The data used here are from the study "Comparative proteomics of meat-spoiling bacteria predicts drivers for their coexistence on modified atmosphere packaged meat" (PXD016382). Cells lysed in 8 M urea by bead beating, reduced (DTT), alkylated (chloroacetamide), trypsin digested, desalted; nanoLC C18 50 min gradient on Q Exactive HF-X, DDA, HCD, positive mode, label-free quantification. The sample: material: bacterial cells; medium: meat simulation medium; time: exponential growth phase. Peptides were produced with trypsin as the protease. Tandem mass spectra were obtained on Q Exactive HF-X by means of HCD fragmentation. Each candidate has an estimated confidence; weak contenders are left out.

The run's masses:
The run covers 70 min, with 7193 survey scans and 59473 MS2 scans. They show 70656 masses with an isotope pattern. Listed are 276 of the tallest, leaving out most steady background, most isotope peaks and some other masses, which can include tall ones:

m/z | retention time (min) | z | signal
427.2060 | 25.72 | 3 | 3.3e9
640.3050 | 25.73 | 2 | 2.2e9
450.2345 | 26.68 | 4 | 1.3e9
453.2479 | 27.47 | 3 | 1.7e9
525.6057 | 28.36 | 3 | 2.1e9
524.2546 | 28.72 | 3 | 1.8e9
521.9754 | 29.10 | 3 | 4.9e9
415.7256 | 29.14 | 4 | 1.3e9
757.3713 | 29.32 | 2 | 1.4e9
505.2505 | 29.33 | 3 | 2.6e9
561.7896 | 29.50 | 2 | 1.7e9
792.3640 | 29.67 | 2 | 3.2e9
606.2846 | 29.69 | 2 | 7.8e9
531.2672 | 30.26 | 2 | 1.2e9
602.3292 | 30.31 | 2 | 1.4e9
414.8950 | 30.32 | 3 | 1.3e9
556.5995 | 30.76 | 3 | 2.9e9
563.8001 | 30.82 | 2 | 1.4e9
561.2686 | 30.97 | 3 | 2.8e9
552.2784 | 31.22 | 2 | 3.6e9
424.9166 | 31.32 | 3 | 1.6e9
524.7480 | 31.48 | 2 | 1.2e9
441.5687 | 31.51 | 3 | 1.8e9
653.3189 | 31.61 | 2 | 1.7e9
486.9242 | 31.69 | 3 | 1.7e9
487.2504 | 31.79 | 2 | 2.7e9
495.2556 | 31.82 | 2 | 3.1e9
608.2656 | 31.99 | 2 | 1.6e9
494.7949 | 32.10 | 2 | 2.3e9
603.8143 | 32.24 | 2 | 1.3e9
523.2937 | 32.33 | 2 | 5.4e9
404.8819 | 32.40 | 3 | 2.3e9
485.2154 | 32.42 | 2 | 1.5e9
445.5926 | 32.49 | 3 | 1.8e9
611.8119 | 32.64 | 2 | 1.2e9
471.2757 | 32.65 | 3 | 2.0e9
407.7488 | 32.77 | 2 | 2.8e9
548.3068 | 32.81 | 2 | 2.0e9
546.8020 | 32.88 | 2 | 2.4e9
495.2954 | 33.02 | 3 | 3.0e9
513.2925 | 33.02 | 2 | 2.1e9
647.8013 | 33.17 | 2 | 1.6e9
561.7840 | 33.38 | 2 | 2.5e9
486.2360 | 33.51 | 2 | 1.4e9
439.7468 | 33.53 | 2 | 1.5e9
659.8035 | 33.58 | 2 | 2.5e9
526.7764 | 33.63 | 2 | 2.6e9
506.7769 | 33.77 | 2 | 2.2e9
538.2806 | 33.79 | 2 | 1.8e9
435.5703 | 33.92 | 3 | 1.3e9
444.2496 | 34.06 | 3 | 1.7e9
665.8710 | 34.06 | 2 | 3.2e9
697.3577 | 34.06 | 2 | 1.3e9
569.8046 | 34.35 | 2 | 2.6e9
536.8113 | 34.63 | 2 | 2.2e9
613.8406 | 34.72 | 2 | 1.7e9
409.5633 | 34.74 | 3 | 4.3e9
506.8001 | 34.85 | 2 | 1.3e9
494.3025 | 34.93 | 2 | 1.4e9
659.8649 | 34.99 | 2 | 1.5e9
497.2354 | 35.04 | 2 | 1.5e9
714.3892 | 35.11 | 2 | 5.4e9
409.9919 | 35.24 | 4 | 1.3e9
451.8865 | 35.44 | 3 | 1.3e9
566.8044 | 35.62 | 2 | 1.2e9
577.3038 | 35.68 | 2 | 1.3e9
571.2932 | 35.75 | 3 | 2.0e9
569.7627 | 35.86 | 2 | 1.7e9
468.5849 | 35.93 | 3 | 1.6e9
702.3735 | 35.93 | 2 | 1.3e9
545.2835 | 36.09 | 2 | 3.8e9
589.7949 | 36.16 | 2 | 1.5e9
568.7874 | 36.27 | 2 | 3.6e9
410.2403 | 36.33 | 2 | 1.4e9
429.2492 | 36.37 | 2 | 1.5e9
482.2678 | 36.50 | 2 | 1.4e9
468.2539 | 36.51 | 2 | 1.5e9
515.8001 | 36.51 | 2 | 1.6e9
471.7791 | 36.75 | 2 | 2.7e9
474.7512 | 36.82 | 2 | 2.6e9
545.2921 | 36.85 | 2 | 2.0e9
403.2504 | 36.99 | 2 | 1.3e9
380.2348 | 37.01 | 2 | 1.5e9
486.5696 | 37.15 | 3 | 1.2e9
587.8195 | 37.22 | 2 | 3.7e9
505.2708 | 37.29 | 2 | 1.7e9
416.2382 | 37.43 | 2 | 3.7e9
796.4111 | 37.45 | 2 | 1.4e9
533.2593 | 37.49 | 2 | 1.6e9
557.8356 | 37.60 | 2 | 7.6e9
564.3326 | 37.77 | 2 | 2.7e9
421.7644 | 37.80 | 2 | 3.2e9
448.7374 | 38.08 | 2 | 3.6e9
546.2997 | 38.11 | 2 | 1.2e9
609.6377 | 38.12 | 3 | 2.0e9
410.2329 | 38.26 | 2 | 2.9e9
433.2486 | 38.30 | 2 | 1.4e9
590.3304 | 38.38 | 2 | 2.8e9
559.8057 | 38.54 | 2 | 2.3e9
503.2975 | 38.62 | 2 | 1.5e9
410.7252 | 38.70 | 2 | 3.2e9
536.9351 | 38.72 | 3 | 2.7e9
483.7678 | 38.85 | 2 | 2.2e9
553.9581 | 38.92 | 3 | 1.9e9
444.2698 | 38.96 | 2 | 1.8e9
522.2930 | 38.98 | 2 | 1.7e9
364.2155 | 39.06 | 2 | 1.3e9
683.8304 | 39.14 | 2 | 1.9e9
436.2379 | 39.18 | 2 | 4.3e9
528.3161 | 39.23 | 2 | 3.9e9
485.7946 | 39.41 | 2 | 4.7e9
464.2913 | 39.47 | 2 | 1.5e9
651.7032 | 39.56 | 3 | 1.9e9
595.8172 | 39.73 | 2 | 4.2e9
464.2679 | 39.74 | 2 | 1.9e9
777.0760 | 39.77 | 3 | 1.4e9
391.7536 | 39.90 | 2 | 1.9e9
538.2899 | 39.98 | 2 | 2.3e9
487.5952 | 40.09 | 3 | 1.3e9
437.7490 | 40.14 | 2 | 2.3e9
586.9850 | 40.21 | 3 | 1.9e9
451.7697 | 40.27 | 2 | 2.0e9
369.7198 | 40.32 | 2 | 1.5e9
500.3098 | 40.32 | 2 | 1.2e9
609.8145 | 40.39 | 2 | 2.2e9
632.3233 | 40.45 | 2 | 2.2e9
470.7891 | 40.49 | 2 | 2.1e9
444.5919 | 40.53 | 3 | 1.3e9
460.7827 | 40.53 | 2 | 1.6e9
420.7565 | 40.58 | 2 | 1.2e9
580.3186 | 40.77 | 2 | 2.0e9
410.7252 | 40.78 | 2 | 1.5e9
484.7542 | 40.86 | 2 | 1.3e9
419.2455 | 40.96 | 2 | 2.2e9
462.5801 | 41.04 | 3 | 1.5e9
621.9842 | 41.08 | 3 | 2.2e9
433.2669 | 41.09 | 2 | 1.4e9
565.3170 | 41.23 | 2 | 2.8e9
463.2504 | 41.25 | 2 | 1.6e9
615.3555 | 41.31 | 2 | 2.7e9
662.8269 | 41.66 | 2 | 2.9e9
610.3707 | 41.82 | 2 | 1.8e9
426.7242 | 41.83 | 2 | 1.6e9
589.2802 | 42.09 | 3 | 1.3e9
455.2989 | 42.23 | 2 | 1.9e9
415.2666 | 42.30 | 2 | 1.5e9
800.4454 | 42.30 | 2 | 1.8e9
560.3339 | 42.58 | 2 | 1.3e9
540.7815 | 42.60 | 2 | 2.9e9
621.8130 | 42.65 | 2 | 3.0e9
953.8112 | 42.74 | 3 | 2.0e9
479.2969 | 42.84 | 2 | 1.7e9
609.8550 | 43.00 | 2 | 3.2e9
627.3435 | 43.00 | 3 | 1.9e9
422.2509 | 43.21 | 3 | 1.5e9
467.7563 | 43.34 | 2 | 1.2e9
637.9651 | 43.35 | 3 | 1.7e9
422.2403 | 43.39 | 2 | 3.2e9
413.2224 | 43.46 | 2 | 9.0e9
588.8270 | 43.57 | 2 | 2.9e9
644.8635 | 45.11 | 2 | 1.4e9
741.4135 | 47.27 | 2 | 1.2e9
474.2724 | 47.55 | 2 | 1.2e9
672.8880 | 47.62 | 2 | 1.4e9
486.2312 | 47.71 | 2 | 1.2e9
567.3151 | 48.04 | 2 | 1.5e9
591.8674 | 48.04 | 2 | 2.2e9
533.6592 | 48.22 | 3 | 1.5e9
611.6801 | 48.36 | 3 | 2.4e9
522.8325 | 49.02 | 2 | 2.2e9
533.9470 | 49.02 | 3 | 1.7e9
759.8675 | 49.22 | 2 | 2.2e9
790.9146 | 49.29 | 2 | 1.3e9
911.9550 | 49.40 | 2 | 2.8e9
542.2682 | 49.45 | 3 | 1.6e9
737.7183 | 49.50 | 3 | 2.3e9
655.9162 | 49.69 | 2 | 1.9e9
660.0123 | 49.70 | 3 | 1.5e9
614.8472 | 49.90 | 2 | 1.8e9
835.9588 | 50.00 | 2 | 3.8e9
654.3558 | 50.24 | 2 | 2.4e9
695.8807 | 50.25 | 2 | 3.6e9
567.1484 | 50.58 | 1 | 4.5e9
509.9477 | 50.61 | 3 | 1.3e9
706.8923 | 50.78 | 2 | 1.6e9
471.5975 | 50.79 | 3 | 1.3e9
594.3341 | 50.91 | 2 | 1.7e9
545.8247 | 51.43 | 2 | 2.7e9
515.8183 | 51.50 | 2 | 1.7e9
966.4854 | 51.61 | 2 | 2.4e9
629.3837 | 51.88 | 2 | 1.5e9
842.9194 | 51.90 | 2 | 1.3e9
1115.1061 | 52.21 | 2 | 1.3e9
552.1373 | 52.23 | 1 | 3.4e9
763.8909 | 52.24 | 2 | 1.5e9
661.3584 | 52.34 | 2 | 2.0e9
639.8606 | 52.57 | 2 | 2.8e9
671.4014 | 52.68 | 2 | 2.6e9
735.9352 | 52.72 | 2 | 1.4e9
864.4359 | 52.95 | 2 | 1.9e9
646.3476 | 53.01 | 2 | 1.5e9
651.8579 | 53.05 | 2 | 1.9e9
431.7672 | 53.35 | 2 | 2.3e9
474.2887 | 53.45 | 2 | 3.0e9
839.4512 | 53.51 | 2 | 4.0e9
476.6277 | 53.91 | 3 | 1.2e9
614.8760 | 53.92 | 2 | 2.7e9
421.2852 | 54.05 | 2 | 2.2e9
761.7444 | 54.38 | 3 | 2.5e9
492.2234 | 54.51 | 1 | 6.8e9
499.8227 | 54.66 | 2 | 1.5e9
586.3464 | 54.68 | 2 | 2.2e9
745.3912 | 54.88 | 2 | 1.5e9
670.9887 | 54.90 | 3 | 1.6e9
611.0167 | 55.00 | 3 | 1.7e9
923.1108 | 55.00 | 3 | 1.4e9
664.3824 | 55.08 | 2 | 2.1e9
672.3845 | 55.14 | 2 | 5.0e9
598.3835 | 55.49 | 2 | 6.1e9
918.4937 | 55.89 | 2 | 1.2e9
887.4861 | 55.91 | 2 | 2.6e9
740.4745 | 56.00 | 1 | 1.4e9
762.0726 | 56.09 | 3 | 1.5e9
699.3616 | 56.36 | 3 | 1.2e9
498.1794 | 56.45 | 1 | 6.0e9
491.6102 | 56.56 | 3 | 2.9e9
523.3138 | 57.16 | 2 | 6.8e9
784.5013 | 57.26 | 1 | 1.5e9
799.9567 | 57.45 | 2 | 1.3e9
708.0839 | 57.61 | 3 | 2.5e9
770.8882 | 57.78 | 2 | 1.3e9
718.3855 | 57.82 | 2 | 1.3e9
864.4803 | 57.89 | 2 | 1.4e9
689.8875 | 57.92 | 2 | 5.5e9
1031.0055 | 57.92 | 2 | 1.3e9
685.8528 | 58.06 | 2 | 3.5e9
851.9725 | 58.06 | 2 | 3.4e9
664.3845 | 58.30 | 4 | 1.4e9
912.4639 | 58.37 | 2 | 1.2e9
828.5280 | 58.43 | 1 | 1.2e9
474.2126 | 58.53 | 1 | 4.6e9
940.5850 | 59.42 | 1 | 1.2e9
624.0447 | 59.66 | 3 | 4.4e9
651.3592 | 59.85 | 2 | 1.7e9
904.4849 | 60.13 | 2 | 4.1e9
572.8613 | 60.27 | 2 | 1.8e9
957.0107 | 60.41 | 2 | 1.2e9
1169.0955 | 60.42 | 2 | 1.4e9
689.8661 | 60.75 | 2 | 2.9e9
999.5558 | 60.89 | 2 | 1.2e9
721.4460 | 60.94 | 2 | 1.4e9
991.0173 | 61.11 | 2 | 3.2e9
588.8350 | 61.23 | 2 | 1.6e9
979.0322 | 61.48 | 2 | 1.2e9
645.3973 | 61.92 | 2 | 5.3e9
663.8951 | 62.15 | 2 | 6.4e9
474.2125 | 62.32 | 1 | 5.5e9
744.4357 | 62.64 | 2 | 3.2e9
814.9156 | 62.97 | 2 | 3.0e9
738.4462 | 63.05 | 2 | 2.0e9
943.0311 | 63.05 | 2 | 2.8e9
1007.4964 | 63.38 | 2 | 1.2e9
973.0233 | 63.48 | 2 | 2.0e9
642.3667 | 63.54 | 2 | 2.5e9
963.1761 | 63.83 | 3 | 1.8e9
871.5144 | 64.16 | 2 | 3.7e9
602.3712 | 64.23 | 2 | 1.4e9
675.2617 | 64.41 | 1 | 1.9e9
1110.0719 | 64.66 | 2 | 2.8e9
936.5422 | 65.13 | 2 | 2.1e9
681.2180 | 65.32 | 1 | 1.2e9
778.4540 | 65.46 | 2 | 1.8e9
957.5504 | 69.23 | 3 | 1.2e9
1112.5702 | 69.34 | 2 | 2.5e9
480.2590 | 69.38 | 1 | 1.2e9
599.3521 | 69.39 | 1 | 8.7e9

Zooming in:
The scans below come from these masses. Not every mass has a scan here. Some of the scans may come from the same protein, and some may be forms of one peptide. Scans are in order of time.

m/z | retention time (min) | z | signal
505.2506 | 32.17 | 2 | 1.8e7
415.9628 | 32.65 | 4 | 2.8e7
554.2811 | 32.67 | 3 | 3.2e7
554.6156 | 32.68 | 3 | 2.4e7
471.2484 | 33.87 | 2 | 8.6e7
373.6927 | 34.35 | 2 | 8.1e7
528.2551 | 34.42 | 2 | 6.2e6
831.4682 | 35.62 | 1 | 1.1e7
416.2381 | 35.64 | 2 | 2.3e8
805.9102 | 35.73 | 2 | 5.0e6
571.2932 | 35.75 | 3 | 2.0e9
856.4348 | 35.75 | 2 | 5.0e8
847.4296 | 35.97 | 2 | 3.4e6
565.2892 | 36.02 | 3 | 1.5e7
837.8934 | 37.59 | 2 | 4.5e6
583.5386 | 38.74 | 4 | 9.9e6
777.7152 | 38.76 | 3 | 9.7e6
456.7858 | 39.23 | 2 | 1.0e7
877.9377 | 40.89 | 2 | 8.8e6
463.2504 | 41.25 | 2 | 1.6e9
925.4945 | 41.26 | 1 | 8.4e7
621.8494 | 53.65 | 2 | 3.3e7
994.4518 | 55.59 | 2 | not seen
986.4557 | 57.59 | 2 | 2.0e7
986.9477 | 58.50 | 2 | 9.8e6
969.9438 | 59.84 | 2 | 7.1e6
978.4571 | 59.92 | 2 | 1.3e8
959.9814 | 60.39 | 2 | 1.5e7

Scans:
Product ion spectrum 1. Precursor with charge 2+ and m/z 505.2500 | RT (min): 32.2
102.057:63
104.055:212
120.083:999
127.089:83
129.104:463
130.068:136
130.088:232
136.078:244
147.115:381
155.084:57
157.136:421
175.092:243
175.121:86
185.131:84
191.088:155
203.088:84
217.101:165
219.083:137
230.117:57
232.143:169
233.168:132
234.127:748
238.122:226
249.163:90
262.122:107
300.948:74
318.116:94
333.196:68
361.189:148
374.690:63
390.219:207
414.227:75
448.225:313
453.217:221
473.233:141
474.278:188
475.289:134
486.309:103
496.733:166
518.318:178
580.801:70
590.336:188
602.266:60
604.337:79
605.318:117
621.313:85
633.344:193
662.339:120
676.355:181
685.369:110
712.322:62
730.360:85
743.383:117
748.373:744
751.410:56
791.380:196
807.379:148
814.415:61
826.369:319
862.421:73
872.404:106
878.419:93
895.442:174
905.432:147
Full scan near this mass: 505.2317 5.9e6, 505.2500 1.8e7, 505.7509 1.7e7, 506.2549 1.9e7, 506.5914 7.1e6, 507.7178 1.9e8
What each peak is:
y1 +K: 147.115
y2 +W: 333.196
y3 +G: 390.219
y4 +K: 518.318
y5 +D: 633.344
y6 +D: 748.373
y6²⁺: 374.690
y7 +F: 895.442
y7²⁺: 448.225
b2 +NF: 262.122
y1-H2O: 129.104
y1-NH3: 130.088
y6-H2O: 730.360
y7-NH3: 878.419
b5-H2O: 602.266
a2: 234.127
p-NH3²⁺: 496.733
Imm-F: 120.083
Likeliest peptide: NFDDKGWK
Conf.: 99%
Next best: n/a
Likely also present: M[+15.9949]ADAMIEGR/2 at m/z 505.23, with y1 175.121, b2 219.083, y2 232.143, y3 361.189, y5 605.318, y6 676.355, y7 791.380, y8 862.421

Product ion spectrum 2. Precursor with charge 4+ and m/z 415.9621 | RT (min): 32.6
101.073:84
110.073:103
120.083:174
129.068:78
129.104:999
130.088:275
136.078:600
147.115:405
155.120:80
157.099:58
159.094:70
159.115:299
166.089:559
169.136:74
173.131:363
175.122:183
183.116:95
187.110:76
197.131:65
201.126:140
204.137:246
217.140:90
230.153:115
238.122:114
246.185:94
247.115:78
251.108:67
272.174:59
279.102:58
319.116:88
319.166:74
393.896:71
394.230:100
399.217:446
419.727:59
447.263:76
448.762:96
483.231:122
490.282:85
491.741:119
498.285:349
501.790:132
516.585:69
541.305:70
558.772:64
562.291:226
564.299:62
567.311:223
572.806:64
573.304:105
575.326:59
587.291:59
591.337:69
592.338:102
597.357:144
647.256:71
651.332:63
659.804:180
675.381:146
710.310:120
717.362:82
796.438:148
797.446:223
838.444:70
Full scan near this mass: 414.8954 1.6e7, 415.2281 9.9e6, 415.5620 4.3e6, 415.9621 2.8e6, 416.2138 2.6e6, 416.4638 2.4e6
What each peak is:
y1 +K: 147.115
y2 +G: 204.137
y3 +D: 319.166
y4 +K: 447.263
y5 +D: 562.291
y6 +L: 675.381
y7 +Y: 838.444
y7²⁺: 419.727
y9²⁺ +YD: 558.772
y11²⁺ +SD: 659.804
y13³⁺ +TK: 516.585
y1-H2O: 129.104
y1-NH3: 130.088
y2-NH3: 187.110
b2-H2O: 197.131
Imm-Y: 136.078
Likeliest peptide: ITKSDYDYLDKDGK
Conf.: 99%
Next best: n/a

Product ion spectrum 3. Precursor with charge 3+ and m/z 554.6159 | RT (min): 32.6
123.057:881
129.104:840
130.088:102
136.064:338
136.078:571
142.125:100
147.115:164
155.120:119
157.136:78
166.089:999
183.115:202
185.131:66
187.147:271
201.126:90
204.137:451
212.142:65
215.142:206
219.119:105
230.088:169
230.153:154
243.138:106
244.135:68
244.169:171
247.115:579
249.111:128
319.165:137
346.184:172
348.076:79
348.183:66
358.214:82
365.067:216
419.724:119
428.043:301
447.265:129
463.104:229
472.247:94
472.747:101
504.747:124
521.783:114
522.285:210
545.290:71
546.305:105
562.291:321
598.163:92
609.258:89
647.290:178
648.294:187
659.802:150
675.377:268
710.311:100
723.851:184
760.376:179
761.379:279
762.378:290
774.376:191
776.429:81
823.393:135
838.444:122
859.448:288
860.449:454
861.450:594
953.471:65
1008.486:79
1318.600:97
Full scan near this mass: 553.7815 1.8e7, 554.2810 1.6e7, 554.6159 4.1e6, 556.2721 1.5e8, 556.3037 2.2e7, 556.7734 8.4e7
What each peak is:
y1 +K: 147.115
y2 +G: 204.137
y3 +D: 319.165
y4 +K: 447.265
y5 +D: 562.291
y6 +L: 675.377
y7 +Y: 838.444
y7²⁺: 419.724
y8 +D: 953.471
y11 +SDY: 1318.600
y11²⁺: 659.802
y12²⁺ +K: 723.851
y13²⁺ +T: 774.376
b2 +IT: 215.142
b7: 823.393
y1-H2O: 129.104
y1-NH3: 130.088
a2: 187.147
int(LDKD): 472.247
Imm-Y: 136.078
Likeliest peptide: ITKSDYDYLDKDGK isolated at M+1
Conf.: 99%
Next best: n/a

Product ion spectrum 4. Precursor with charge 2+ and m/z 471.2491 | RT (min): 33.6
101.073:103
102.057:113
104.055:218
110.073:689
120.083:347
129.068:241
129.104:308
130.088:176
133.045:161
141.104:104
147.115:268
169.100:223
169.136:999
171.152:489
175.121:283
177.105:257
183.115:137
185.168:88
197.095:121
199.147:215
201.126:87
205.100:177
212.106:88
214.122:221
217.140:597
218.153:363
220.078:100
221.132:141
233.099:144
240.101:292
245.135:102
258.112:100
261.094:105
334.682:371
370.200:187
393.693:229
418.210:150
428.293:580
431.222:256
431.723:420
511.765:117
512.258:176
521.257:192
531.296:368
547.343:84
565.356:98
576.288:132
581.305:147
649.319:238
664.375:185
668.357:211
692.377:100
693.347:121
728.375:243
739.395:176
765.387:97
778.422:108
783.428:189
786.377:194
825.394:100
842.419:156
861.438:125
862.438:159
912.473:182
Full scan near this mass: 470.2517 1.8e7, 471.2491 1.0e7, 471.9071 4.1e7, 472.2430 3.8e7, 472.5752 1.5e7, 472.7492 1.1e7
What each peak is:
y1 +K: 147.115
y5: 581.305
y6 +F: 728.375
y7 +N: 842.419
b2 +VN: 214.122
y1-H2O: 129.104
y1-NH3: 130.088
y6-CH4SO: 664.375
y7-CH4SO: 778.422
y7-NH3: 825.394
b2-NH3: 197.095
Imm-M: 104.055
Imm-F: 120.083
Likeliest peptide: VNFSM[+15.9949]TVK
Conf.: 90%
Next best: n/a
Likely also present: LMEQESMHPIAK/3 at m/z 471.91, with y2 218.153, b2 245.135, y4 428.293, y5 565.356, y7 783.428, y8 912.473

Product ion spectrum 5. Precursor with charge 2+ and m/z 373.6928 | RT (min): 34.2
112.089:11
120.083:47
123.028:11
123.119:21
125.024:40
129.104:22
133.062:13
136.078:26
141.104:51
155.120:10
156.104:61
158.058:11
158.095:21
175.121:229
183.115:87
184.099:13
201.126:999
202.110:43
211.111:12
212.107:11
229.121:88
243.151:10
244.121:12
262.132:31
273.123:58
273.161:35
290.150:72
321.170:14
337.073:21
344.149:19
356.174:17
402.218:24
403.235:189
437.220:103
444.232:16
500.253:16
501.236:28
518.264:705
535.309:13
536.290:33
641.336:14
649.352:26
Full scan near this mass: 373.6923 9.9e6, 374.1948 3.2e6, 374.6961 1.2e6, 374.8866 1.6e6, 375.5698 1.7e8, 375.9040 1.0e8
What each peak is: none
Likeliest peptide: not identified

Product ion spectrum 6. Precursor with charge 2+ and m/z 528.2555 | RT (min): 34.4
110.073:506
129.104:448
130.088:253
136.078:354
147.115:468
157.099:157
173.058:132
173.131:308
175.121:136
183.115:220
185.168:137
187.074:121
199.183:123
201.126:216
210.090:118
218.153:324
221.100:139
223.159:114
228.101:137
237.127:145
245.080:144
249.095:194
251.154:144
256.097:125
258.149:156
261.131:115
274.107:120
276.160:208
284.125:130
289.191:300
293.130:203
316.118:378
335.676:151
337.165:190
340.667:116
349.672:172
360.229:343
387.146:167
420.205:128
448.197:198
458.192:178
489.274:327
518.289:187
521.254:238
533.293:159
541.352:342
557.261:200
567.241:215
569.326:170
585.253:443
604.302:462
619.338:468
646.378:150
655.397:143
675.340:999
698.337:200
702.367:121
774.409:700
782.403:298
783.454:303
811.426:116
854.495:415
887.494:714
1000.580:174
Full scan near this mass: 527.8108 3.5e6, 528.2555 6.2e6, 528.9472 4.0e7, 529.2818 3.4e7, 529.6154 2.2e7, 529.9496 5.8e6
What each peak is:
y1 +K: 147.115
y2 +E: 276.160
y4 +LE: 518.289
y5 +T: 619.338
y6 +Y: 782.403
b2 +DG: 173.058
b3 +T: 274.107
y1-H2O: 129.104
y1-NH3: 130.088
y2-H2O: 258.149
b3-H2O: 256.097
Imm-Y: 136.078
Likeliest peptide: DGTYTLEEK
Conf.: 99%
Next best: n/a
Likely also present: M[+15.9949]TAQHILVADEAAAK/3 at m/z 528.95, with y2 218.153, b2 249.095, y3 289.191, y4 360.229, y5 489.274, b5 585.253, y6 604.302, y7 675.340, b6 698.337, y8 774.409, b7 811.426, y9 887.494, y10 1000.580

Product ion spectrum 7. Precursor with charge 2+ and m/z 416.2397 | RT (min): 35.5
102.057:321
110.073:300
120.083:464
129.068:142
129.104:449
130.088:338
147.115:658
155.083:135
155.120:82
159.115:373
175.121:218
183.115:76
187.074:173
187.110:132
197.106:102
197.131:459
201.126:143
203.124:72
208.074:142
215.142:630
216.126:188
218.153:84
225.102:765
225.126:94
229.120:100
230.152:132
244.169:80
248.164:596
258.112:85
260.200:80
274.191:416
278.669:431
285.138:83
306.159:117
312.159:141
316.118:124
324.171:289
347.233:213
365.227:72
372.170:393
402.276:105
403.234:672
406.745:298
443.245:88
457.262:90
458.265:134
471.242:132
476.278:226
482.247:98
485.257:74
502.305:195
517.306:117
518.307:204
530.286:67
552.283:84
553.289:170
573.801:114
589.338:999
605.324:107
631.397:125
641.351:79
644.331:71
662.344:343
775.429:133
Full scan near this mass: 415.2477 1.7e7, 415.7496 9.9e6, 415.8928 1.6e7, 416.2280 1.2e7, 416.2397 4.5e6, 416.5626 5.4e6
What each peak is:
y1 +R: 175.121
y2 +V: 274.191
y3 +E: 403.234
y4 +V: 502.305
y5 +S: 589.338
b2-H2O: 225.126
b3-H2O: 312.159
a1: 102.057
a2: 215.142
Likeliest peptide: EISVEVR
Conf.: 99%
Next best: n/a
Likely also present: VSHFLGEEVTK/3 at m/z 415.89, with y1 147.115, b2 187.110, y2 248.164, b3 324.171, y3 347.233, b4 471.242, y4 476.278, y5 605.324, b6 641.351, y6 662.344, y7 775.429

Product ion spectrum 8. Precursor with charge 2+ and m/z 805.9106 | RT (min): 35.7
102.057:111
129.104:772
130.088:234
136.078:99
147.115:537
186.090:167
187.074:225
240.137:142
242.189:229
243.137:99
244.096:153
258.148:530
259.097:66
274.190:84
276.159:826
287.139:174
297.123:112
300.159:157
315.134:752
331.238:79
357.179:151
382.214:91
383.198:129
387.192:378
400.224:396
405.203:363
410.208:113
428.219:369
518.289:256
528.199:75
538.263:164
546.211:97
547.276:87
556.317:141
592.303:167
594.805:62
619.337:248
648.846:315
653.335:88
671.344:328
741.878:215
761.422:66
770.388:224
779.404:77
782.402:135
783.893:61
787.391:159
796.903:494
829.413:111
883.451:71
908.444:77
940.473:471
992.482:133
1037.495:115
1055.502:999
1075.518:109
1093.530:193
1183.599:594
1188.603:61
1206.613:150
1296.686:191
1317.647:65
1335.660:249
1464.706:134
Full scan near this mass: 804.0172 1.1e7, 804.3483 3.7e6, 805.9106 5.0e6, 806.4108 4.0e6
Relative to scan 6, the neutral mass is about 555.31 Da heavier. Recurring here: scan 6's y1, y2, y4, y5 and y6. Moved by the same mass: that scan's b3 to 829.413 (b9 here).
What each peak is:
y1 +K: 147.115
y2 +E: 276.159
y3 +E: 405.203
y4 +L: 518.289
y5 +T: 619.337
y6 +Y: 782.402
y7 +T: 883.451
y8 +G: 940.473
y9 +D: 1055.502
y10 +K: 1183.599
y10²⁺: 592.303
y11 +L: 1296.686
y11²⁺: 648.846
y13²⁺ +GE: 741.878
y14²⁺ +G: 770.388
b3 +AGG: 186.090
b4 +E: 315.134
b5 +L: 428.219
b6 +K: 556.317
b7 +D: 671.344
b9 +GT: 829.413
b10 +Y: 992.482
b11 +T: 1093.530
b12 +L: 1206.613
b13 +E: 1335.660
b14 +E: 1464.706
y1-H2O: 129.104
y1-NH3: 130.088
y2-H2O: 258.148
y3-H2O: 387.192
y9-H2O: 1037.495
b4-H2O: 297.123
b5-H2O: 410.208
b7-H2O: 653.335
b11-H2O: 1075.518
b11-H2O²⁺: 538.263
b12-H2O: 1188.603
b12-H2O²⁺: 594.805
b13-H2O: 1317.647
a4: 287.139
a5: 400.224
p-H2O²⁺: 796.903
int(GE): 187.074
int(LK): 242.189
int(EL): 243.137
int(GGE): 244.096
int(EE): 259.097
int(GEL): 300.159
int(GGEL): 357.179
Imm-E: 102.057
Imm-Y: 136.078
Likeliest peptide: AGGELKDGTYTLEEK
Conf.: 99%
Next best: n/a

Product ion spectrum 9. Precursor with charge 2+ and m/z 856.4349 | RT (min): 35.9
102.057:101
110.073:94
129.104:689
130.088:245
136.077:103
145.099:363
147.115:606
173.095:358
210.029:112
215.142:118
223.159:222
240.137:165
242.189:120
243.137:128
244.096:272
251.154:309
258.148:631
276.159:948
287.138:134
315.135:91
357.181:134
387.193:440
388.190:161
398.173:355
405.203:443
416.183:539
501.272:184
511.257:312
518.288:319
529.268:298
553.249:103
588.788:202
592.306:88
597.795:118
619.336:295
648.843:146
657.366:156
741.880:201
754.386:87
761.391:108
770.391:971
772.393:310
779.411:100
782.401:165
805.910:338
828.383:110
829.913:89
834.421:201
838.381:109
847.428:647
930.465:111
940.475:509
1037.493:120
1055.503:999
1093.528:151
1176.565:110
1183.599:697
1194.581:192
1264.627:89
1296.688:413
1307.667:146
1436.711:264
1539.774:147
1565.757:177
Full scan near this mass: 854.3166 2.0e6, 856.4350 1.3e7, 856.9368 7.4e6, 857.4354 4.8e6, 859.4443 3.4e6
Against scan 8, the neutral mass is about 101.05 Da heavier. The two peak together, so the shorter may have broken off the longer in the ion source. Recurring here: that scan's y8, y9, y10, y10²⁺, y11, y11²⁺, y13²⁺ and y14²⁺. Moved by the same mass: that scan's b3 to 287.138 (b4 here), b4 to 416.183 (b5 here), b5 to 529.268 (b6 here), b6 to 657.366 (b7 here), b7 to 772.393 (b8 here).
What each peak is:
y1 +K: 147.115
y2 +E: 276.159
y3 +E: 405.203
y4 +L: 518.288
y5 +T: 619.336
y6 +Y: 782.401
y8 +GT: 940.475
y9 +D: 1055.503
y10 +K: 1183.599
y10²⁺: 592.306
y11 +L: 1296.688
y11²⁺: 648.843
y13²⁺ +GE: 741.880
y14 +G: 1539.774
y14²⁺: 770.391
y15²⁺ +A: 805.910
b2 +TA: 173.095
b4 +GG: 287.138
b5 +E: 416.183
b6 +L: 529.268
b7 +K: 657.366
b8 +D: 772.393
b10 +GT: 930.465
b11 +Y: 1093.528
b12 +T: 1194.581
b12²⁺: 597.795
b13 +L: 1307.667
b14 +E: 1436.711
b15 +E: 1565.757
y1-H2O: 129.104
y1-NH3: 130.088
y2-H2O: 258.148
y3-H2O: 387.193
y9-H2O: 1037.493
y14-H2O²⁺: 761.391
b5-H2O: 398.173
b6-H2O: 511.257
b8-H2O: 754.386
b12-H2O: 1176.565
b12-H2O²⁺: 588.788
a2: 145.099
a5: 388.190
a6: 501.272
p-H2O²⁺: 847.428
int(TL): 215.142
int(LK): 242.189
int(EL): 243.137
int(GGE): 244.096
int(AGGE): 315.135
int(GGEL): 357.181
Imm-E: 102.057
Imm-Y: 136.077
Likeliest peptide: TAGGELKDGTYTLEEK
Conf.: 99%
Next best: n/a

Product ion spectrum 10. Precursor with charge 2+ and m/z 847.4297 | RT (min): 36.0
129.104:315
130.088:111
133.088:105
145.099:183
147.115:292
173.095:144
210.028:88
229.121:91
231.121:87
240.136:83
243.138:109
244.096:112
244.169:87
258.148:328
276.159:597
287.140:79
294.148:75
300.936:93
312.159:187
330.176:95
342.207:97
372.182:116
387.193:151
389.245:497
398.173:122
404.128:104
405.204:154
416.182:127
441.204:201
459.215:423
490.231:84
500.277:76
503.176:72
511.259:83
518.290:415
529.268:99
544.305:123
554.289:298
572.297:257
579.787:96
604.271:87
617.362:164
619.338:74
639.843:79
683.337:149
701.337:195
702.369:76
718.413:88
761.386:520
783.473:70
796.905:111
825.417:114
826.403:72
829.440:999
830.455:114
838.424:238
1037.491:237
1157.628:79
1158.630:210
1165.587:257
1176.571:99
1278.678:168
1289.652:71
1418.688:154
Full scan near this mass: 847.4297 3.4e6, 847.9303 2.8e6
What each peak is:
y1 +K: 147.115
y2 +E: 276.159
y3 +E: 405.204
y4 +L: 518.290
y5 +T: 619.338
y9: 1037.491
y10 +K: 1165.587
y11 +L: 1278.678
y11²⁺: 639.843
y14²⁺ +GGE: 761.386
y15²⁺ +A: 796.905
b2 +TA: 173.095
b4 +GG: 287.140
b5 +E: 416.182
b6 +L: 529.268
b12: 1176.571
b13 +L: 1289.652
b14 +E: 1418.688
y1-H2O: 129.104
y1-NH3: 130.088
y2-H2O: 258.148
y3-H2O: 387.193
y4-H2O: 500.277
b5-H2O: 398.173
b6-H2O: 511.259
b12-H2O²⁺: 579.787
b14-NH3²⁺: 701.337
a2: 145.099
p-H2O²⁺: 838.424
int(EL): 243.138
int(GGE): 244.096
int(LEE): 372.182
Likeliest peptide: TAGGELKD[-18.0106]GTYTLEEK
Conf.: 45%
Next best: TAGGELKDGT[-18.0106]YTLEEK, 40%
The doubt is over which residue is modified.

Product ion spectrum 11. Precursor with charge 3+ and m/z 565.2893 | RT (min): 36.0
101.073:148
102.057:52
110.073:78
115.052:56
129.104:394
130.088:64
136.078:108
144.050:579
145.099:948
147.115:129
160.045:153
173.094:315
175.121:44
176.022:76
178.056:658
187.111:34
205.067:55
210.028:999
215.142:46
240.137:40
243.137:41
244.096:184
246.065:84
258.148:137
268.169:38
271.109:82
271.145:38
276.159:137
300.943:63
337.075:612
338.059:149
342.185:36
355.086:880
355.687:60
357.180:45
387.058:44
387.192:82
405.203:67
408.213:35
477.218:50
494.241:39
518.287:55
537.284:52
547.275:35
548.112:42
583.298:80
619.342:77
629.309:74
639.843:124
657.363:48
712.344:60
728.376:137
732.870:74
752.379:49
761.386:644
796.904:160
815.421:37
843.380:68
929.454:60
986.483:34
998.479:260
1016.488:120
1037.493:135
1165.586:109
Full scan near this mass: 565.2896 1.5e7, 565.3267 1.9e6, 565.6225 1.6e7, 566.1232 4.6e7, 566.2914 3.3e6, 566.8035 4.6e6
What each peak is:
y1 +K: 147.115
y2 +E: 276.159
y3 +E: 405.203
y4 +L: 518.287
y5 +T: 619.342
y9: 1037.493
y10 +K: 1165.586
y10²⁺: 583.298
y11²⁺ +L: 639.843
y13²⁺ +GE: 732.870
y14²⁺ +G: 761.386
y15²⁺ +A: 796.904
b2 +TA: 173.094
b7: 657.363
y1-H2O: 129.104
y1-NH3: 130.088
y2-H2O: 258.148
y3-H2O: 387.192
y14-H2O²⁺: 752.379
a2: 145.099
int(GGE): 244.096
int(GGEL): 357.180
Imm-E: 102.057
Imm-Y: 136.078
Likeliest peptide: TAGGELKD[-18.0106]GTYTLEEK
Conf.: 40%
Next best: TAGGELKDGT[-18.0106]YTLEEK, 40%
The doubt is over which residue is modified.

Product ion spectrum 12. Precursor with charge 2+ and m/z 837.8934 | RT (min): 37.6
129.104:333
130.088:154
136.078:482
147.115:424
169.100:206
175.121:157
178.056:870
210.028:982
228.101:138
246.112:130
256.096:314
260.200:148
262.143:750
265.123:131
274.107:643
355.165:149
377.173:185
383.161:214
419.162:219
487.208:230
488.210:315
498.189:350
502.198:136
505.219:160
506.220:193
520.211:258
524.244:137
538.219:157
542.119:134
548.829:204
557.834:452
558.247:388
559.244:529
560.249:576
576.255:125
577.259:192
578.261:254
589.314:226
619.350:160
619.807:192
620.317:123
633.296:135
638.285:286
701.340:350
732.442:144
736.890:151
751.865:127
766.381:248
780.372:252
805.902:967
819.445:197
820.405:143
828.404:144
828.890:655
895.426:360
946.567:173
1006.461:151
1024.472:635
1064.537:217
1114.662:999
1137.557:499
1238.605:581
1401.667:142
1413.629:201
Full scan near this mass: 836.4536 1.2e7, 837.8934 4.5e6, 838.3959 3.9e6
Compared with scan 6, this peptide measures about 619.28 Da heavier. The peaks in common include scan 6's b3 and y1. Moved by the same mass: scan 6's y2 to 895.426 (y7 here), y4 to 1137.557 (y9 here), y5 to 1238.605 (y10 here), y6 to 1401.667 (y11 here).
What each peak is:
y1 +K: 147.115
y2 +D: 262.143
y3 +D: 377.173
y4 +F: 524.244
y5 +N: 638.285
y6 +K: 766.381
y7 +E: 895.426
y8 +E: 1024.472
y9 +L: 1137.557
y10 +T: 1238.605
y10²⁺: 619.807
y11 +Y: 1401.667
y11²⁺: 701.340
y12²⁺ +T: 751.865
y13²⁺ +G: 780.372
b3 +DGT: 274.107
b5 +YT: 538.219
b12: 1413.629
y1-H2O: 129.104
y1-NH3: 130.088
y8-H2O: 1006.461
b3-H2O: 256.096
b4-H2O: 419.162
b5-H2O: 520.211
b6-H2O: 633.296
a3: 246.112
p-H2O²⁺: 828.890
int(TY): 265.123
Imm-Y: 136.078
Likeliest peptide: DGTYTLEEKNFDDK
Conf.: 99%
Next best: n/a

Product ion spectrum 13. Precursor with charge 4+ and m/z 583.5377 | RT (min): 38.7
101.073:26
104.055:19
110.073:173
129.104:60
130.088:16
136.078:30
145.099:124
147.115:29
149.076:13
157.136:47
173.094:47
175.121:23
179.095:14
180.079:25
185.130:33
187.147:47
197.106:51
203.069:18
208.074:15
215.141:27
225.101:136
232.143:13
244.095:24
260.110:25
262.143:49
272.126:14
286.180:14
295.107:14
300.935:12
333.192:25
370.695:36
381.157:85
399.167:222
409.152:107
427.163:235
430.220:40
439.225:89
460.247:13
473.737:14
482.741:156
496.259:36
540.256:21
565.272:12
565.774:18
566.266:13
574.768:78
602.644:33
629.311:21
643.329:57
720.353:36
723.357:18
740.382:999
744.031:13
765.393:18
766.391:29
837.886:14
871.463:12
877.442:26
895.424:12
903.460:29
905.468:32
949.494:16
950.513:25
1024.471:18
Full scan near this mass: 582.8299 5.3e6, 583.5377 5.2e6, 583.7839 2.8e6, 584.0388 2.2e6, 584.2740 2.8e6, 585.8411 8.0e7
Compared with scan 9, this peptide measures about 619.27 Da heavier. The peaks in common include that scan's b2 and y1. Shifted by that mass: that scan's y2 to 895.424 (y7 here), y3 to 1024.471 (y8 here).
What each peak is:
y1 +K: 147.115
y2 +D: 262.143
y7: 895.424
y8 +E: 1024.471
y14²⁺: 837.886
y19³⁺: 720.353
y20³⁺ +A: 744.031
b2 +TA: 173.094
y1-H2O: 129.104
y1-NH3: 130.088
a2: 145.099
Imm-Y: 136.078
Likeliest peptide: TAGGELKDGTYTLEEKNFDDK
Conf.: 90%
Next best: n/a

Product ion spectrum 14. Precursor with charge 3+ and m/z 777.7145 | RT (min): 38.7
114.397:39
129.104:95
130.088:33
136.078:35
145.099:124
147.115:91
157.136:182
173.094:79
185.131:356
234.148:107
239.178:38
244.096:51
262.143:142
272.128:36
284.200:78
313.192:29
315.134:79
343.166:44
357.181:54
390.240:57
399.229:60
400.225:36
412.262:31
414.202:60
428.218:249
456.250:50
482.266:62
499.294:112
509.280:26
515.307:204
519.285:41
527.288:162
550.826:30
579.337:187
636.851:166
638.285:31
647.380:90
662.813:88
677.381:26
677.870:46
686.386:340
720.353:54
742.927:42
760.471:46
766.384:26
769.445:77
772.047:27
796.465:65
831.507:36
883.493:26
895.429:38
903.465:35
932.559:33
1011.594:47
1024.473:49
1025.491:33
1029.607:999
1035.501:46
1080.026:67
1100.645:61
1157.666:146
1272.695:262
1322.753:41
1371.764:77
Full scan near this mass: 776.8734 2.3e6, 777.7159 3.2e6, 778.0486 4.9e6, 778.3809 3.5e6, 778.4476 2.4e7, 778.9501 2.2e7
The same neutral mass as scan 13, at another charge and at about the same time. The peaks in common include that scan's b2, y1, y2, y7, y8 and y19³⁺.
What each peak is:
y1 +K: 147.115
y2 +D: 262.143
y5 +NFD: 638.285
y6 +K: 766.384
y7 +E: 895.429
y8 +E: 1024.473
y19²⁺: 1080.026
y19³⁺: 720.353
b2 +TA: 173.094
b19²⁺: 1035.501
y1-H2O: 129.104
y1-NH3: 130.088
a2: 145.099
Imm-Y: 136.078
Likeliest peptide: TAGGELKDGTYTLEEKNFDDK
Conf.: 90%
Next best: n/a
Likely also present: ALVDGAPTAIKEGVSK/2 at m/z 778.45, with b2 185.131, y2 234.148, b3 284.200, y4 390.240, b4 399.229, b5 456.250, y5 519.285, b6 527.288, y6 647.380, y7 760.471, y8 831.507, y9 932.559, y10 1029.607, y11 1100.645, y12 1157.666, y13 1272.695, b14 1322.753, y14 1371.764

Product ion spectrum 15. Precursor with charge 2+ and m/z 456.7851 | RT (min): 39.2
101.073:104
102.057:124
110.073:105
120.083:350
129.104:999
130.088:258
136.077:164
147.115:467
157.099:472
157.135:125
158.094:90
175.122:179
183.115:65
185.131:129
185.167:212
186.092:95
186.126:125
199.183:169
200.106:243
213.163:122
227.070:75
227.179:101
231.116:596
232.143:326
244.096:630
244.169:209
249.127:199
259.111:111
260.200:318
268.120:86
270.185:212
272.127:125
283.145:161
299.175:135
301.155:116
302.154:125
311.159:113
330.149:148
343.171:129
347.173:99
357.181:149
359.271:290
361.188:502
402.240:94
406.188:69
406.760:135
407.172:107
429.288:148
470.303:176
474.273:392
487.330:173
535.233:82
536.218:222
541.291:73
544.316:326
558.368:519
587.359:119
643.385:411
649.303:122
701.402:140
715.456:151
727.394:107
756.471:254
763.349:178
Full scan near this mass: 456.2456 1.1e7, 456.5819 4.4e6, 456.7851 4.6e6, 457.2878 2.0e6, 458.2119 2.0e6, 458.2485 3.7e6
What each peak is:
y1 +K: 147.115
y2 +P: 244.169
y4 +GK: 429.288
y5 +D: 544.316
y6 +V: 643.385
y7 +L: 756.471
b1 +[+43.0058]-I: 157.099
b2 +L: 270.185
y1-NH3: 130.088
a1: 129.104
int(VDG): 272.127
int(DGK): 301.155
Likeliest peptide: [+43.0058]-ILVDGKPK
Conf.: 90%
Next best: n/a

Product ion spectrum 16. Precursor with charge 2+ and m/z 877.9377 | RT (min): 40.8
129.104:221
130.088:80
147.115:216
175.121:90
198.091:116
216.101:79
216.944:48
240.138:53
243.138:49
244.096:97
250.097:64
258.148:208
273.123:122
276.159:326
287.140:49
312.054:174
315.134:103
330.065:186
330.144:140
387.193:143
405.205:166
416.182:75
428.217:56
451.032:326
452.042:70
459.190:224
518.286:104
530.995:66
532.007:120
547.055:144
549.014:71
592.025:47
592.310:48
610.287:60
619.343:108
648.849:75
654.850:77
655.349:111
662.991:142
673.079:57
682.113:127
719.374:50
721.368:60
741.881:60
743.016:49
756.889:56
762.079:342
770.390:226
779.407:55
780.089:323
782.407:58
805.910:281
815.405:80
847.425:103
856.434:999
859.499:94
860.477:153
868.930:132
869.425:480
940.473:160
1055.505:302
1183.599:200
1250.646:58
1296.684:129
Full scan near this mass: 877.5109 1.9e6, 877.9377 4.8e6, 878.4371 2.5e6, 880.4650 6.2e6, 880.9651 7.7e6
Against scan 9, the neutral mass is about 43.01 Da heavier. The peaks in common include that scan's y8, y9, y10, y11, y11²⁺, y13²⁺, y14²⁺ and y15²⁺. Shifted by that mass: scan 9's b2 to 216.101, b4 to 330.144, b5 to 459.190, b8 to 815.405.
What each peak is:
y1 +K: 147.115
y2 +E: 276.159
y3 +E: 405.205
y4 +L: 518.286
y5 +T: 619.343
y6 +Y: 782.407
y8 +GT: 940.473
y9 +D: 1055.505
y10 +K: 1183.599
y11 +L: 1296.684
y11²⁺: 648.849
y13²⁺ +GE: 741.881
y14²⁺ +G: 770.390
y15²⁺ +A: 805.910
b2 +[+43.0058]-TA: 216.101
b3 +G: 273.123
b4 +G: 330.144
b5 +E: 459.190
b8 +LKD: 815.405
y1-H2O: 129.104
y1-NH3: 130.088
y2-H2O: 258.148
y3-H2O: 387.193
b2-H2O: 198.091
b12-H2O²⁺: 610.287
p-H2O²⁺: 868.930
p-NH3²⁺: 869.425
int(EL): 243.138
int(GGE): 244.096
int(AGGE): 315.134
Likeliest peptide: [+43.0058]-TAGGELKDGTYTLEEK
Conf.: 90%
Next best: n/a

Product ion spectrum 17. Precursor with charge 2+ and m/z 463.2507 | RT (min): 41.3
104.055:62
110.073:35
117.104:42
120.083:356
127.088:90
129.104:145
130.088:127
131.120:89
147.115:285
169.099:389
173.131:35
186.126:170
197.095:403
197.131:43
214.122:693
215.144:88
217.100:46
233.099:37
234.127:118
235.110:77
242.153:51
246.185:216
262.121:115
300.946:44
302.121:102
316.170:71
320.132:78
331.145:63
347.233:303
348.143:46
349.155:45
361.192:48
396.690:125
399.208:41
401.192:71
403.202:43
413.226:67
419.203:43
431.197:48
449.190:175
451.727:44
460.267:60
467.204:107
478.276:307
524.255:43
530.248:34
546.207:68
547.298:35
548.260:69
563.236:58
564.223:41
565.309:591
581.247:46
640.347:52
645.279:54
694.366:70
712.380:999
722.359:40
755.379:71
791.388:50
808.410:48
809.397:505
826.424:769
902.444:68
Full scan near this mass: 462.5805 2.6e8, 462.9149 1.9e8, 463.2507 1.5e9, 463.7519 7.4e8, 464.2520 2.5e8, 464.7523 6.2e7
Compared with scan 4, this peptide measures about 16.00 Da lighter. Recurring here: that scan's b2 and y1. Shifted by that mass: that scan's y5 to 565.309, y6 to 712.380, y7 to 826.424.
What each peak is:
y1 +K: 147.115
y2 +V: 246.185
y3 +T: 347.233
y4 +M: 478.276
y5 +S: 565.309
y6 +F: 712.380
y7 +N: 826.424
b2 +VN: 214.122
b3 +F: 361.192
y1-H2O: 129.104
y1-NH3: 130.088
y4-H2O: 460.267
y5-H2O: 547.298
y6-H2O: 694.366
y7-H2O: 808.410
y7-NH3: 809.397
b2-NH3: 197.095
b4-NH3: 431.197
a2: 186.126
int(FS-H2O): 217.100
int(MT): 233.099
int(NF-CO): 234.127
int(FS): 235.110
int(NF): 262.121
int(SMT-H2O): 302.121
int(SMT): 320.132
int(NFS-H2O): 331.145
int(NFS): 349.155
int(SMTV): 419.203
int(FSMT): 467.204
Imm-M: 104.055
Imm-F: 120.083
Likeliest peptide: VNFSMTVK
Conf.: 99%
Next best: n/a

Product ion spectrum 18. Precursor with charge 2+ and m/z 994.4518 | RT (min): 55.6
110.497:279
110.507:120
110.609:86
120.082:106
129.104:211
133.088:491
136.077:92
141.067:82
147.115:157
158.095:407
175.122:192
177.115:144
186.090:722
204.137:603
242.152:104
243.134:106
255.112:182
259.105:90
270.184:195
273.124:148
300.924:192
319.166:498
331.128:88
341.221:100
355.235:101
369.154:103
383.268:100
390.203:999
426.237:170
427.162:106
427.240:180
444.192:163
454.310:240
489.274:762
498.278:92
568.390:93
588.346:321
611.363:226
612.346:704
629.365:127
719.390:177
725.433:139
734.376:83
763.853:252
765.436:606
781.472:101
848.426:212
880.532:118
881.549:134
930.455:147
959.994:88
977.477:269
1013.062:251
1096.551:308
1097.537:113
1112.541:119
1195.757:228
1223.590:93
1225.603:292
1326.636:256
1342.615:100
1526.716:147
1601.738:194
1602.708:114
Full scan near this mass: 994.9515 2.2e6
What each peak is:
y1 +K: 147.115
y2 +G: 204.137
y3 +D: 319.166
y4 +A: 390.203
y5 +V: 489.274
y6 +V: 588.346
y10: 1112.541
y14: 1601.738
b2 +NA: 186.090
b3 +S: 273.124
b5 +NG: 444.192
y1-H2O: 129.104
y11-H2O: 1223.590
y13-H2O: 1526.716
y13-H2O²⁺: 763.853
b3-H2O: 255.112
b4-H2O: 369.154
b5-NH3: 427.162
a2: 158.095
int(SNG): 259.105
int(VVA): 270.184
Imm-F: 120.082
Likeliest peptide: NASNGW[+15.9949]TETFEM[+15.9949]VVADGK
Conf.: 75%
Next best: n/a

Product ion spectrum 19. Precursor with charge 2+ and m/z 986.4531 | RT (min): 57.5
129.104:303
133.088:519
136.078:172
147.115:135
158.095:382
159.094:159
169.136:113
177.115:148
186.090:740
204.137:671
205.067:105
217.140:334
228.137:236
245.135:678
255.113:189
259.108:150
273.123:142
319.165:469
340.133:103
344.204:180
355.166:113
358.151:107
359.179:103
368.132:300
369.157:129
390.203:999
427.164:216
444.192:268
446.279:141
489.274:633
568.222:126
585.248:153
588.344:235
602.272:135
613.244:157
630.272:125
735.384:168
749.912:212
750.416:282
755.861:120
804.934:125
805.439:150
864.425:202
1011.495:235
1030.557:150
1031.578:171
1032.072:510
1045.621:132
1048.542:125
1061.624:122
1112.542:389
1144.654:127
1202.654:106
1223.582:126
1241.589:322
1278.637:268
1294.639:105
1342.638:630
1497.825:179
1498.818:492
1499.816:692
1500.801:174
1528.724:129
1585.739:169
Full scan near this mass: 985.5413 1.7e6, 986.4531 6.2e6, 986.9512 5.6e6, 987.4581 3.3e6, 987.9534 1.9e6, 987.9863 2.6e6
What each peak is:
y1 +K: 147.115
y2 +G: 204.137
y3 +D: 319.165
y4 +A: 390.203
y5 +V: 489.274
y6 +V: 588.344
y7 +M[+15.9949]: 735.384
y8 +E: 864.425
y9 +F: 1011.495
y10 +T: 1112.542
y11 +E: 1241.589
y12 +T: 1342.638
y13 +W: 1528.724
y14 +G: 1585.739
b2 +NA: 186.090
b3 +S: 273.123
b5 +NG: 444.192
b6 +W: 630.272
y1-H2O: 129.104
y10-CH4SO: 1048.542
y11-H2O: 1223.582
y12-CH4SO: 1278.637
y13-H2O²⁺: 755.861
b3-H2O: 255.113
b4-H2O: 369.157
b5-NH3: 427.164
b6-NH3: 613.244
a2: 158.095
a6: 602.272
int(SNG): 259.108
Imm-W: 159.094
Likeliest peptide: NASNGWTETFEM[+15.9949]VVADGK
Conf.: 99%
Next best: n/a

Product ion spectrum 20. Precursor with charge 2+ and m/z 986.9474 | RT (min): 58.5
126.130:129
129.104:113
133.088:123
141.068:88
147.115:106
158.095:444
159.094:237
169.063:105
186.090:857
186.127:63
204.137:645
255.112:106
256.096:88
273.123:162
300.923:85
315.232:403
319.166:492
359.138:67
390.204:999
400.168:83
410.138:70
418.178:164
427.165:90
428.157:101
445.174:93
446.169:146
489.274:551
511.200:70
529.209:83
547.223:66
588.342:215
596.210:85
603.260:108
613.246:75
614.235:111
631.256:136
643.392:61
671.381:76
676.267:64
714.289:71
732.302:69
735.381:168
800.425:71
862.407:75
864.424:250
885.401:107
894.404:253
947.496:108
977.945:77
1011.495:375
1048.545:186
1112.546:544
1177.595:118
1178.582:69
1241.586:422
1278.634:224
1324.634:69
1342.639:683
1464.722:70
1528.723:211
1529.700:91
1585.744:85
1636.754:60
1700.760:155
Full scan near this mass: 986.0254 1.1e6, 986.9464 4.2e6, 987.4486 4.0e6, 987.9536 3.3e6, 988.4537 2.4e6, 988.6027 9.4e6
Compared with scan 19, the neutral mass is about 0.99 Da heavier. Recurring here: scan 19's y7, y8, y9, y10, y11, y12, y13 and y14. Shifted by that mass: scan 19's b5 to 445.174, b6 to 631.256.
What each peak is:
y1 +K: 147.115
y2 +G: 204.137
y3 +D: 319.166
y4 +A: 390.204
y5 +V: 489.274
y6 +V: 588.342
y7 +M[+15.9949]: 735.381
y8 +E: 864.424
y9 +F: 1011.495
y10 +T: 1112.546
y11 +E: 1241.586
y12 +T: 1342.639
y13 +W: 1528.723
y14 +G: 1585.744
y15 +N[+0.9840]: 1700.760
y16²⁺ +S: 894.404
b2 +NA: 186.090
b3 +S: 273.123
b5 +N[+0.9840]G: 445.174
b6 +W: 631.256
b7 +T: 732.302
y1-H2O: 129.104
y2-H2O: 186.127
y7-CH4SO: 671.381
y8-CH4SO: 800.425
y9-CH4SO: 947.496
y10-CH4SO: 1048.545
y11-CH4SO: 1177.595
y12-CH4SO: 1278.634
y12-H2O: 1324.634
y13-CH4SO: 1464.722
y16-CH4SO²⁺: 862.407
y16-H2O²⁺: 885.401
b2-NH3: 169.063
b3-H2O: 255.112
b3-NH3: 256.096
b5-H2O: 427.165
b6-H2O: 613.246
b6-NH3: 614.235
b7-H2O: 714.289
a2: 158.095
a6: 603.260
p-H2O²⁺: 977.945
int(N[+0.9840]GW): 359.138
Imm-W: 159.094
Likeliest peptide: NASN[+0.9840]GWTETFEM[+15.9949]VVADGK
Conf.: 99%
Next best: n/a

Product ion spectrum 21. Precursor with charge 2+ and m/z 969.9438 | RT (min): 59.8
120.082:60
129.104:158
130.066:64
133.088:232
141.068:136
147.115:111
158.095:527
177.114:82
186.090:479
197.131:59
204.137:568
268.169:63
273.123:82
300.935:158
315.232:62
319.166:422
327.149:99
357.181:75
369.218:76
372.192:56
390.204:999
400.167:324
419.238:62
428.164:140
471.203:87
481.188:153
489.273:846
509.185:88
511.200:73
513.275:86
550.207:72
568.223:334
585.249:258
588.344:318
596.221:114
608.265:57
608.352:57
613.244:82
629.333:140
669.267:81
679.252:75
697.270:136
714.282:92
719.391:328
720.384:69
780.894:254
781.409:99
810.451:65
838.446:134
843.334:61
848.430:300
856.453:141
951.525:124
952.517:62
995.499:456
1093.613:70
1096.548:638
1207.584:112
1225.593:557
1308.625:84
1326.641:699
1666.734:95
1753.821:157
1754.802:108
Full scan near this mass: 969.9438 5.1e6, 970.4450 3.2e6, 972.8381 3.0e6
Against scan 19, the neutral mass is about 33.02 Da lighter. The peaks in common include that scan's b2, b3, y1, y2, y3, y4, y5 and y6.
What each peak is:
y1 +K: 147.115
y2 +G: 204.137
y3 +D: 319.166
y4 +A: 390.204
y5 +V: 489.273
y6 +V: 588.344
y7 +M: 719.391
y8 +E: 848.430
y9 +F: 995.499
y10 +T: 1096.548
y11 +E: 1225.593
y12 +T: 1326.641
b2 +NA: 186.090
b3 +S: 273.123
b6 +N[-17.0265]GW: 613.244
b8 +TE: 843.334
y1-H2O: 129.104
y4-H2O: 372.192
y11-H2O: 1207.584
y12-H2O: 1308.625
b6-NH3: 596.221
b7-NH3: 697.270
a2: 158.095
a6: 585.249
int(SN[-17.0265]GW): 428.164
Imm-F: 120.082
Likeliest peptide: NASN[-17.0265]GWTETFEMVVADGK
Conf.: 70%
Next best: n/a

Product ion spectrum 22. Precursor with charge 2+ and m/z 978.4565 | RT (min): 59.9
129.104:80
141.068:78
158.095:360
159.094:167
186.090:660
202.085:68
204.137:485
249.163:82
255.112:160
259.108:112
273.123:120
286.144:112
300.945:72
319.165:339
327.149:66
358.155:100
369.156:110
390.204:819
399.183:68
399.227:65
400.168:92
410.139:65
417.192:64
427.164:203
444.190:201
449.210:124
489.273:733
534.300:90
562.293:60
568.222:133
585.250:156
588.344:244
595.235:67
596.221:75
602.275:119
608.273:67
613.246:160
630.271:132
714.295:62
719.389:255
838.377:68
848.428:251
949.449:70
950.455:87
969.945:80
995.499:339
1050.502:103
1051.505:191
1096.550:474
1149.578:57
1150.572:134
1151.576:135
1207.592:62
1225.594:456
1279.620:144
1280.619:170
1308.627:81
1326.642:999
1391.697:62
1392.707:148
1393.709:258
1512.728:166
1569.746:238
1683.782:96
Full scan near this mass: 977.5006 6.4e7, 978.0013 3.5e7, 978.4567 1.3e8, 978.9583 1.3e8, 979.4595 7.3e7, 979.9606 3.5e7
Against scan 19, the neutral mass is about 15.99 Da lighter. The peaks in common include scan 19's b3, b5, b6, y2, y3, y4, y5 and y6. Shifted by that mass: scan 19's y7 to 719.389, y8 to 848.428, y9 to 995.499, y10 to 1096.550, y11 to 1225.594.
What each peak is:
y2 +GK: 204.137
y3 +D: 319.165
y4 +A: 390.204
y5 +V: 489.273
y6 +V: 588.344
y7 +M: 719.389
y8 +E: 848.428
y9 +F: 995.499
y10 +T: 1096.550
y11 +E: 1225.594
y12 +T: 1326.642
y13 +W: 1512.728
y14 +G: 1569.746
y15 +N: 1683.782
b2 +NA: 186.090
b3 +S: 273.123
b5 +NG: 444.190
b6 +W: 630.271
y1-H2O: 129.104
y11-H2O: 1207.592
y12-H2O: 1308.627
b3-H2O: 255.112
b4-H2O: 369.156
b5-NH3: 427.164
b6-NH3: 613.246
b7-NH3: 714.295
a2: 158.095
a6: 602.275
p-NH3²⁺: 969.945
int(SN): 202.085
int(SNG): 259.108
int(VAD): 286.144
int(NGW): 358.155
Imm-W: 159.094
Likeliest peptide: NASNGWTETFEMVVADGK
Conf.: 99%
Next best: n/a
Likely also present: IYDGILEVTSEDALGMAR/2 at m/z 977.00, with b4 449.210, b5 562.293, y9 949.449, y10 1050.502, y11 1149.578, y13 1391.697

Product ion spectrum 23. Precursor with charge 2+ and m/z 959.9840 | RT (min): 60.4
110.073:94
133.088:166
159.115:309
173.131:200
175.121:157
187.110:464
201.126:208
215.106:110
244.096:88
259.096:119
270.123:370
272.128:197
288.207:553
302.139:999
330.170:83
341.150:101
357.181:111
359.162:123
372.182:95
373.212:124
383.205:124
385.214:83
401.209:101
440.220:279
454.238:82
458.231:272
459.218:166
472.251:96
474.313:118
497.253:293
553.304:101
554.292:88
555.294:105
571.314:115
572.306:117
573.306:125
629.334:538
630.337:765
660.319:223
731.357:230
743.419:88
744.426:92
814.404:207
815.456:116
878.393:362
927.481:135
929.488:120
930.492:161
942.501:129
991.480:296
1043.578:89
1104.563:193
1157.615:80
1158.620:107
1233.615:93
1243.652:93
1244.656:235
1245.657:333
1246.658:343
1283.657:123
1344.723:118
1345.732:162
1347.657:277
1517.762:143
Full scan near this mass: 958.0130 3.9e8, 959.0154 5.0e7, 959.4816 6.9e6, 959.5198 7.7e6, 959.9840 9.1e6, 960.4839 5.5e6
What each peak is:
y2 +HN: 270.123
y3 +L: 383.205
y4 +N: 497.253
y5 +Y: 660.319
y6 +A: 731.357
y7 +M[+15.9949]: 878.393
y8 +I: 991.480
y9 +L: 1104.563
y10 +E: 1233.615
y11 +N: 1347.657
y13 +GI: 1517.762
b2 +SV: 187.110
b3 +D: 302.139
b4 +V: 401.209
b5 +G: 458.231
b6 +I: 571.314
b8 +NE: 814.404
y8-CH4SO: 927.481
y11-CH4SO: 1283.657
b5-H2O: 440.220
b6-H2O: 553.304
a2: 159.115
a4: 373.212
int(VD): 215.106
int(NE): 244.096
int(DVG): 272.128
int(INE): 357.181
int(DVGI): 385.214
Imm-H: 110.073
Likeliest peptide: SVDVGINELIM[+15.9949]AYNLHN isolated at M+1
Conf.: 99%
Next best: n/a

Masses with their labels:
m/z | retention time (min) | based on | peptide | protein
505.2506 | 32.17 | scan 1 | NFDDKGWK | FMN-binding protein (A0AAW8RBX1)
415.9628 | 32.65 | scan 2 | ITKSDYDYLDKDGK | FMN-binding protein (A0AAW8RBX1)
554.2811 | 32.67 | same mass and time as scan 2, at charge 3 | ITKSDYDYLDKDGK | FMN-binding protein (A0AAW8RBX1)
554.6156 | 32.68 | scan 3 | ITKSDYDYLDKDGK isolated at M+1 | FMN-binding protein (A0AAW8RBX1)
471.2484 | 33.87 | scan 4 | VNFSM[+15.9949]TVK | FMN-binding protein (A0AAW8RBX1)
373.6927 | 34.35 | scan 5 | not assigned | -
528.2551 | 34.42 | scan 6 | DGTYTLEEK | FMN-binding protein (A0AAW8RBX1)
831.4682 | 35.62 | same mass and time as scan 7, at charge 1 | EISVEVR | DUF2969 domain-containing protein (A0A2R7ZYF4)
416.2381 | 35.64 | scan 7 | EISVEVR | DUF2969 domain-containing protein (A0A2R7ZYF4)
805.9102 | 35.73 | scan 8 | AGGELKDGTYTLEEK | FMN-binding protein (A0AAW8RBX1)
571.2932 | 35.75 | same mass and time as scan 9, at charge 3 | TAGGELKDGTYTLEEK | FMN-binding protein (A0AAW8RBX1)
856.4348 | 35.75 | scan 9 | TAGGELKDGTYTLEEK | FMN-binding protein (A0AAW8RBX1)
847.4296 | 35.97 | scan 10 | TAGGELKD[-18.0106]GTYTLEEK (site uncertain) | FMN-binding protein (A0AAW8RBX1)
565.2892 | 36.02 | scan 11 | TAGGELKD[-18.0106]GTYTLEEK (site uncertain) | FMN-binding protein (A0AAW8RBX1)
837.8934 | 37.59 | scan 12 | DGTYTLEEKNFDDK | FMN-binding protein (A0AAW8RBX1)
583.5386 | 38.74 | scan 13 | TAGGELKDGTYTLEEKNFDDK | FMN-binding protein (A0AAW8RBX1)
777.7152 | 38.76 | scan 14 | TAGGELKDGTYTLEEKNFDDK | FMN-binding protein (A0AAW8RBX1)
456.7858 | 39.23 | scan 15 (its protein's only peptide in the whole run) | [+43.0058]-ILVDGKPK | rpmB (rests on one peptide)
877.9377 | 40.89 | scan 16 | [+43.0058]-TAGGELKDGTYTLEEK | FMN-binding protein (A0AAW8RBX1)
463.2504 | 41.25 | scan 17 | VNFSMTVK | FMN-binding protein (A0AAW8RBX1)
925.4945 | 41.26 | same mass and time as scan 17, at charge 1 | VNFSMTVK | FMN-binding protein (A0AAW8RBX1)
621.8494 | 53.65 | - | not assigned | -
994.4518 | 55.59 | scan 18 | NASNGW[+15.9949]TETFEM[+15.9949]VVADGK (uncertain) | a variant or close relative of FMN-binding protein (A0AAW8RBX1), if the peptide is right
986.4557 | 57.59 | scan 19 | NASNGWTETFEM[+15.9949]VVADGK | a variant or close relative of FMN-binding protein (A0AAW8RBX1)
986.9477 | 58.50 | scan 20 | NASN[+0.9840]GWTETFEM[+15.9949]VVADGK | a variant or close relative of FMN-binding protein (A0AAW8RBX1)
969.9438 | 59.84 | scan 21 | NASN[-17.0265]GWTETFEMVVADGK (uncertain) | a variant or close relative of FMN-binding protein (A0AAW8RBX1), if the peptide is right
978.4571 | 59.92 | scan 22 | NASNGWTETFEMVVADGK | a variant or close relative of FMN-binding protein (A0AAW8RBX1)
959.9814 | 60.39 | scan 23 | SVDVGINELIM[+15.9949]AYNLHN isolated at M+1 | DUF2969 domain-containing protein (A0A2R7ZYF4)

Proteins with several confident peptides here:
- Scans 1, 2, 3, 4, 6, 8, 9, 10, 11, 12, 13, 14, 16, 17, 19, 20 and 22: 9 peptides of FMN-binding protein (MX635_08755, A0AAW8RBX1) or of its close relatives. Scans 18 and 21 may belong here too.
- Scans 7 and 23: 2 peptides of DUF2969 domain-containing protein (CKN69_01185, A0A2R7ZYF4). These scans cover residues 7-13 and 59-75 of its 75 residues.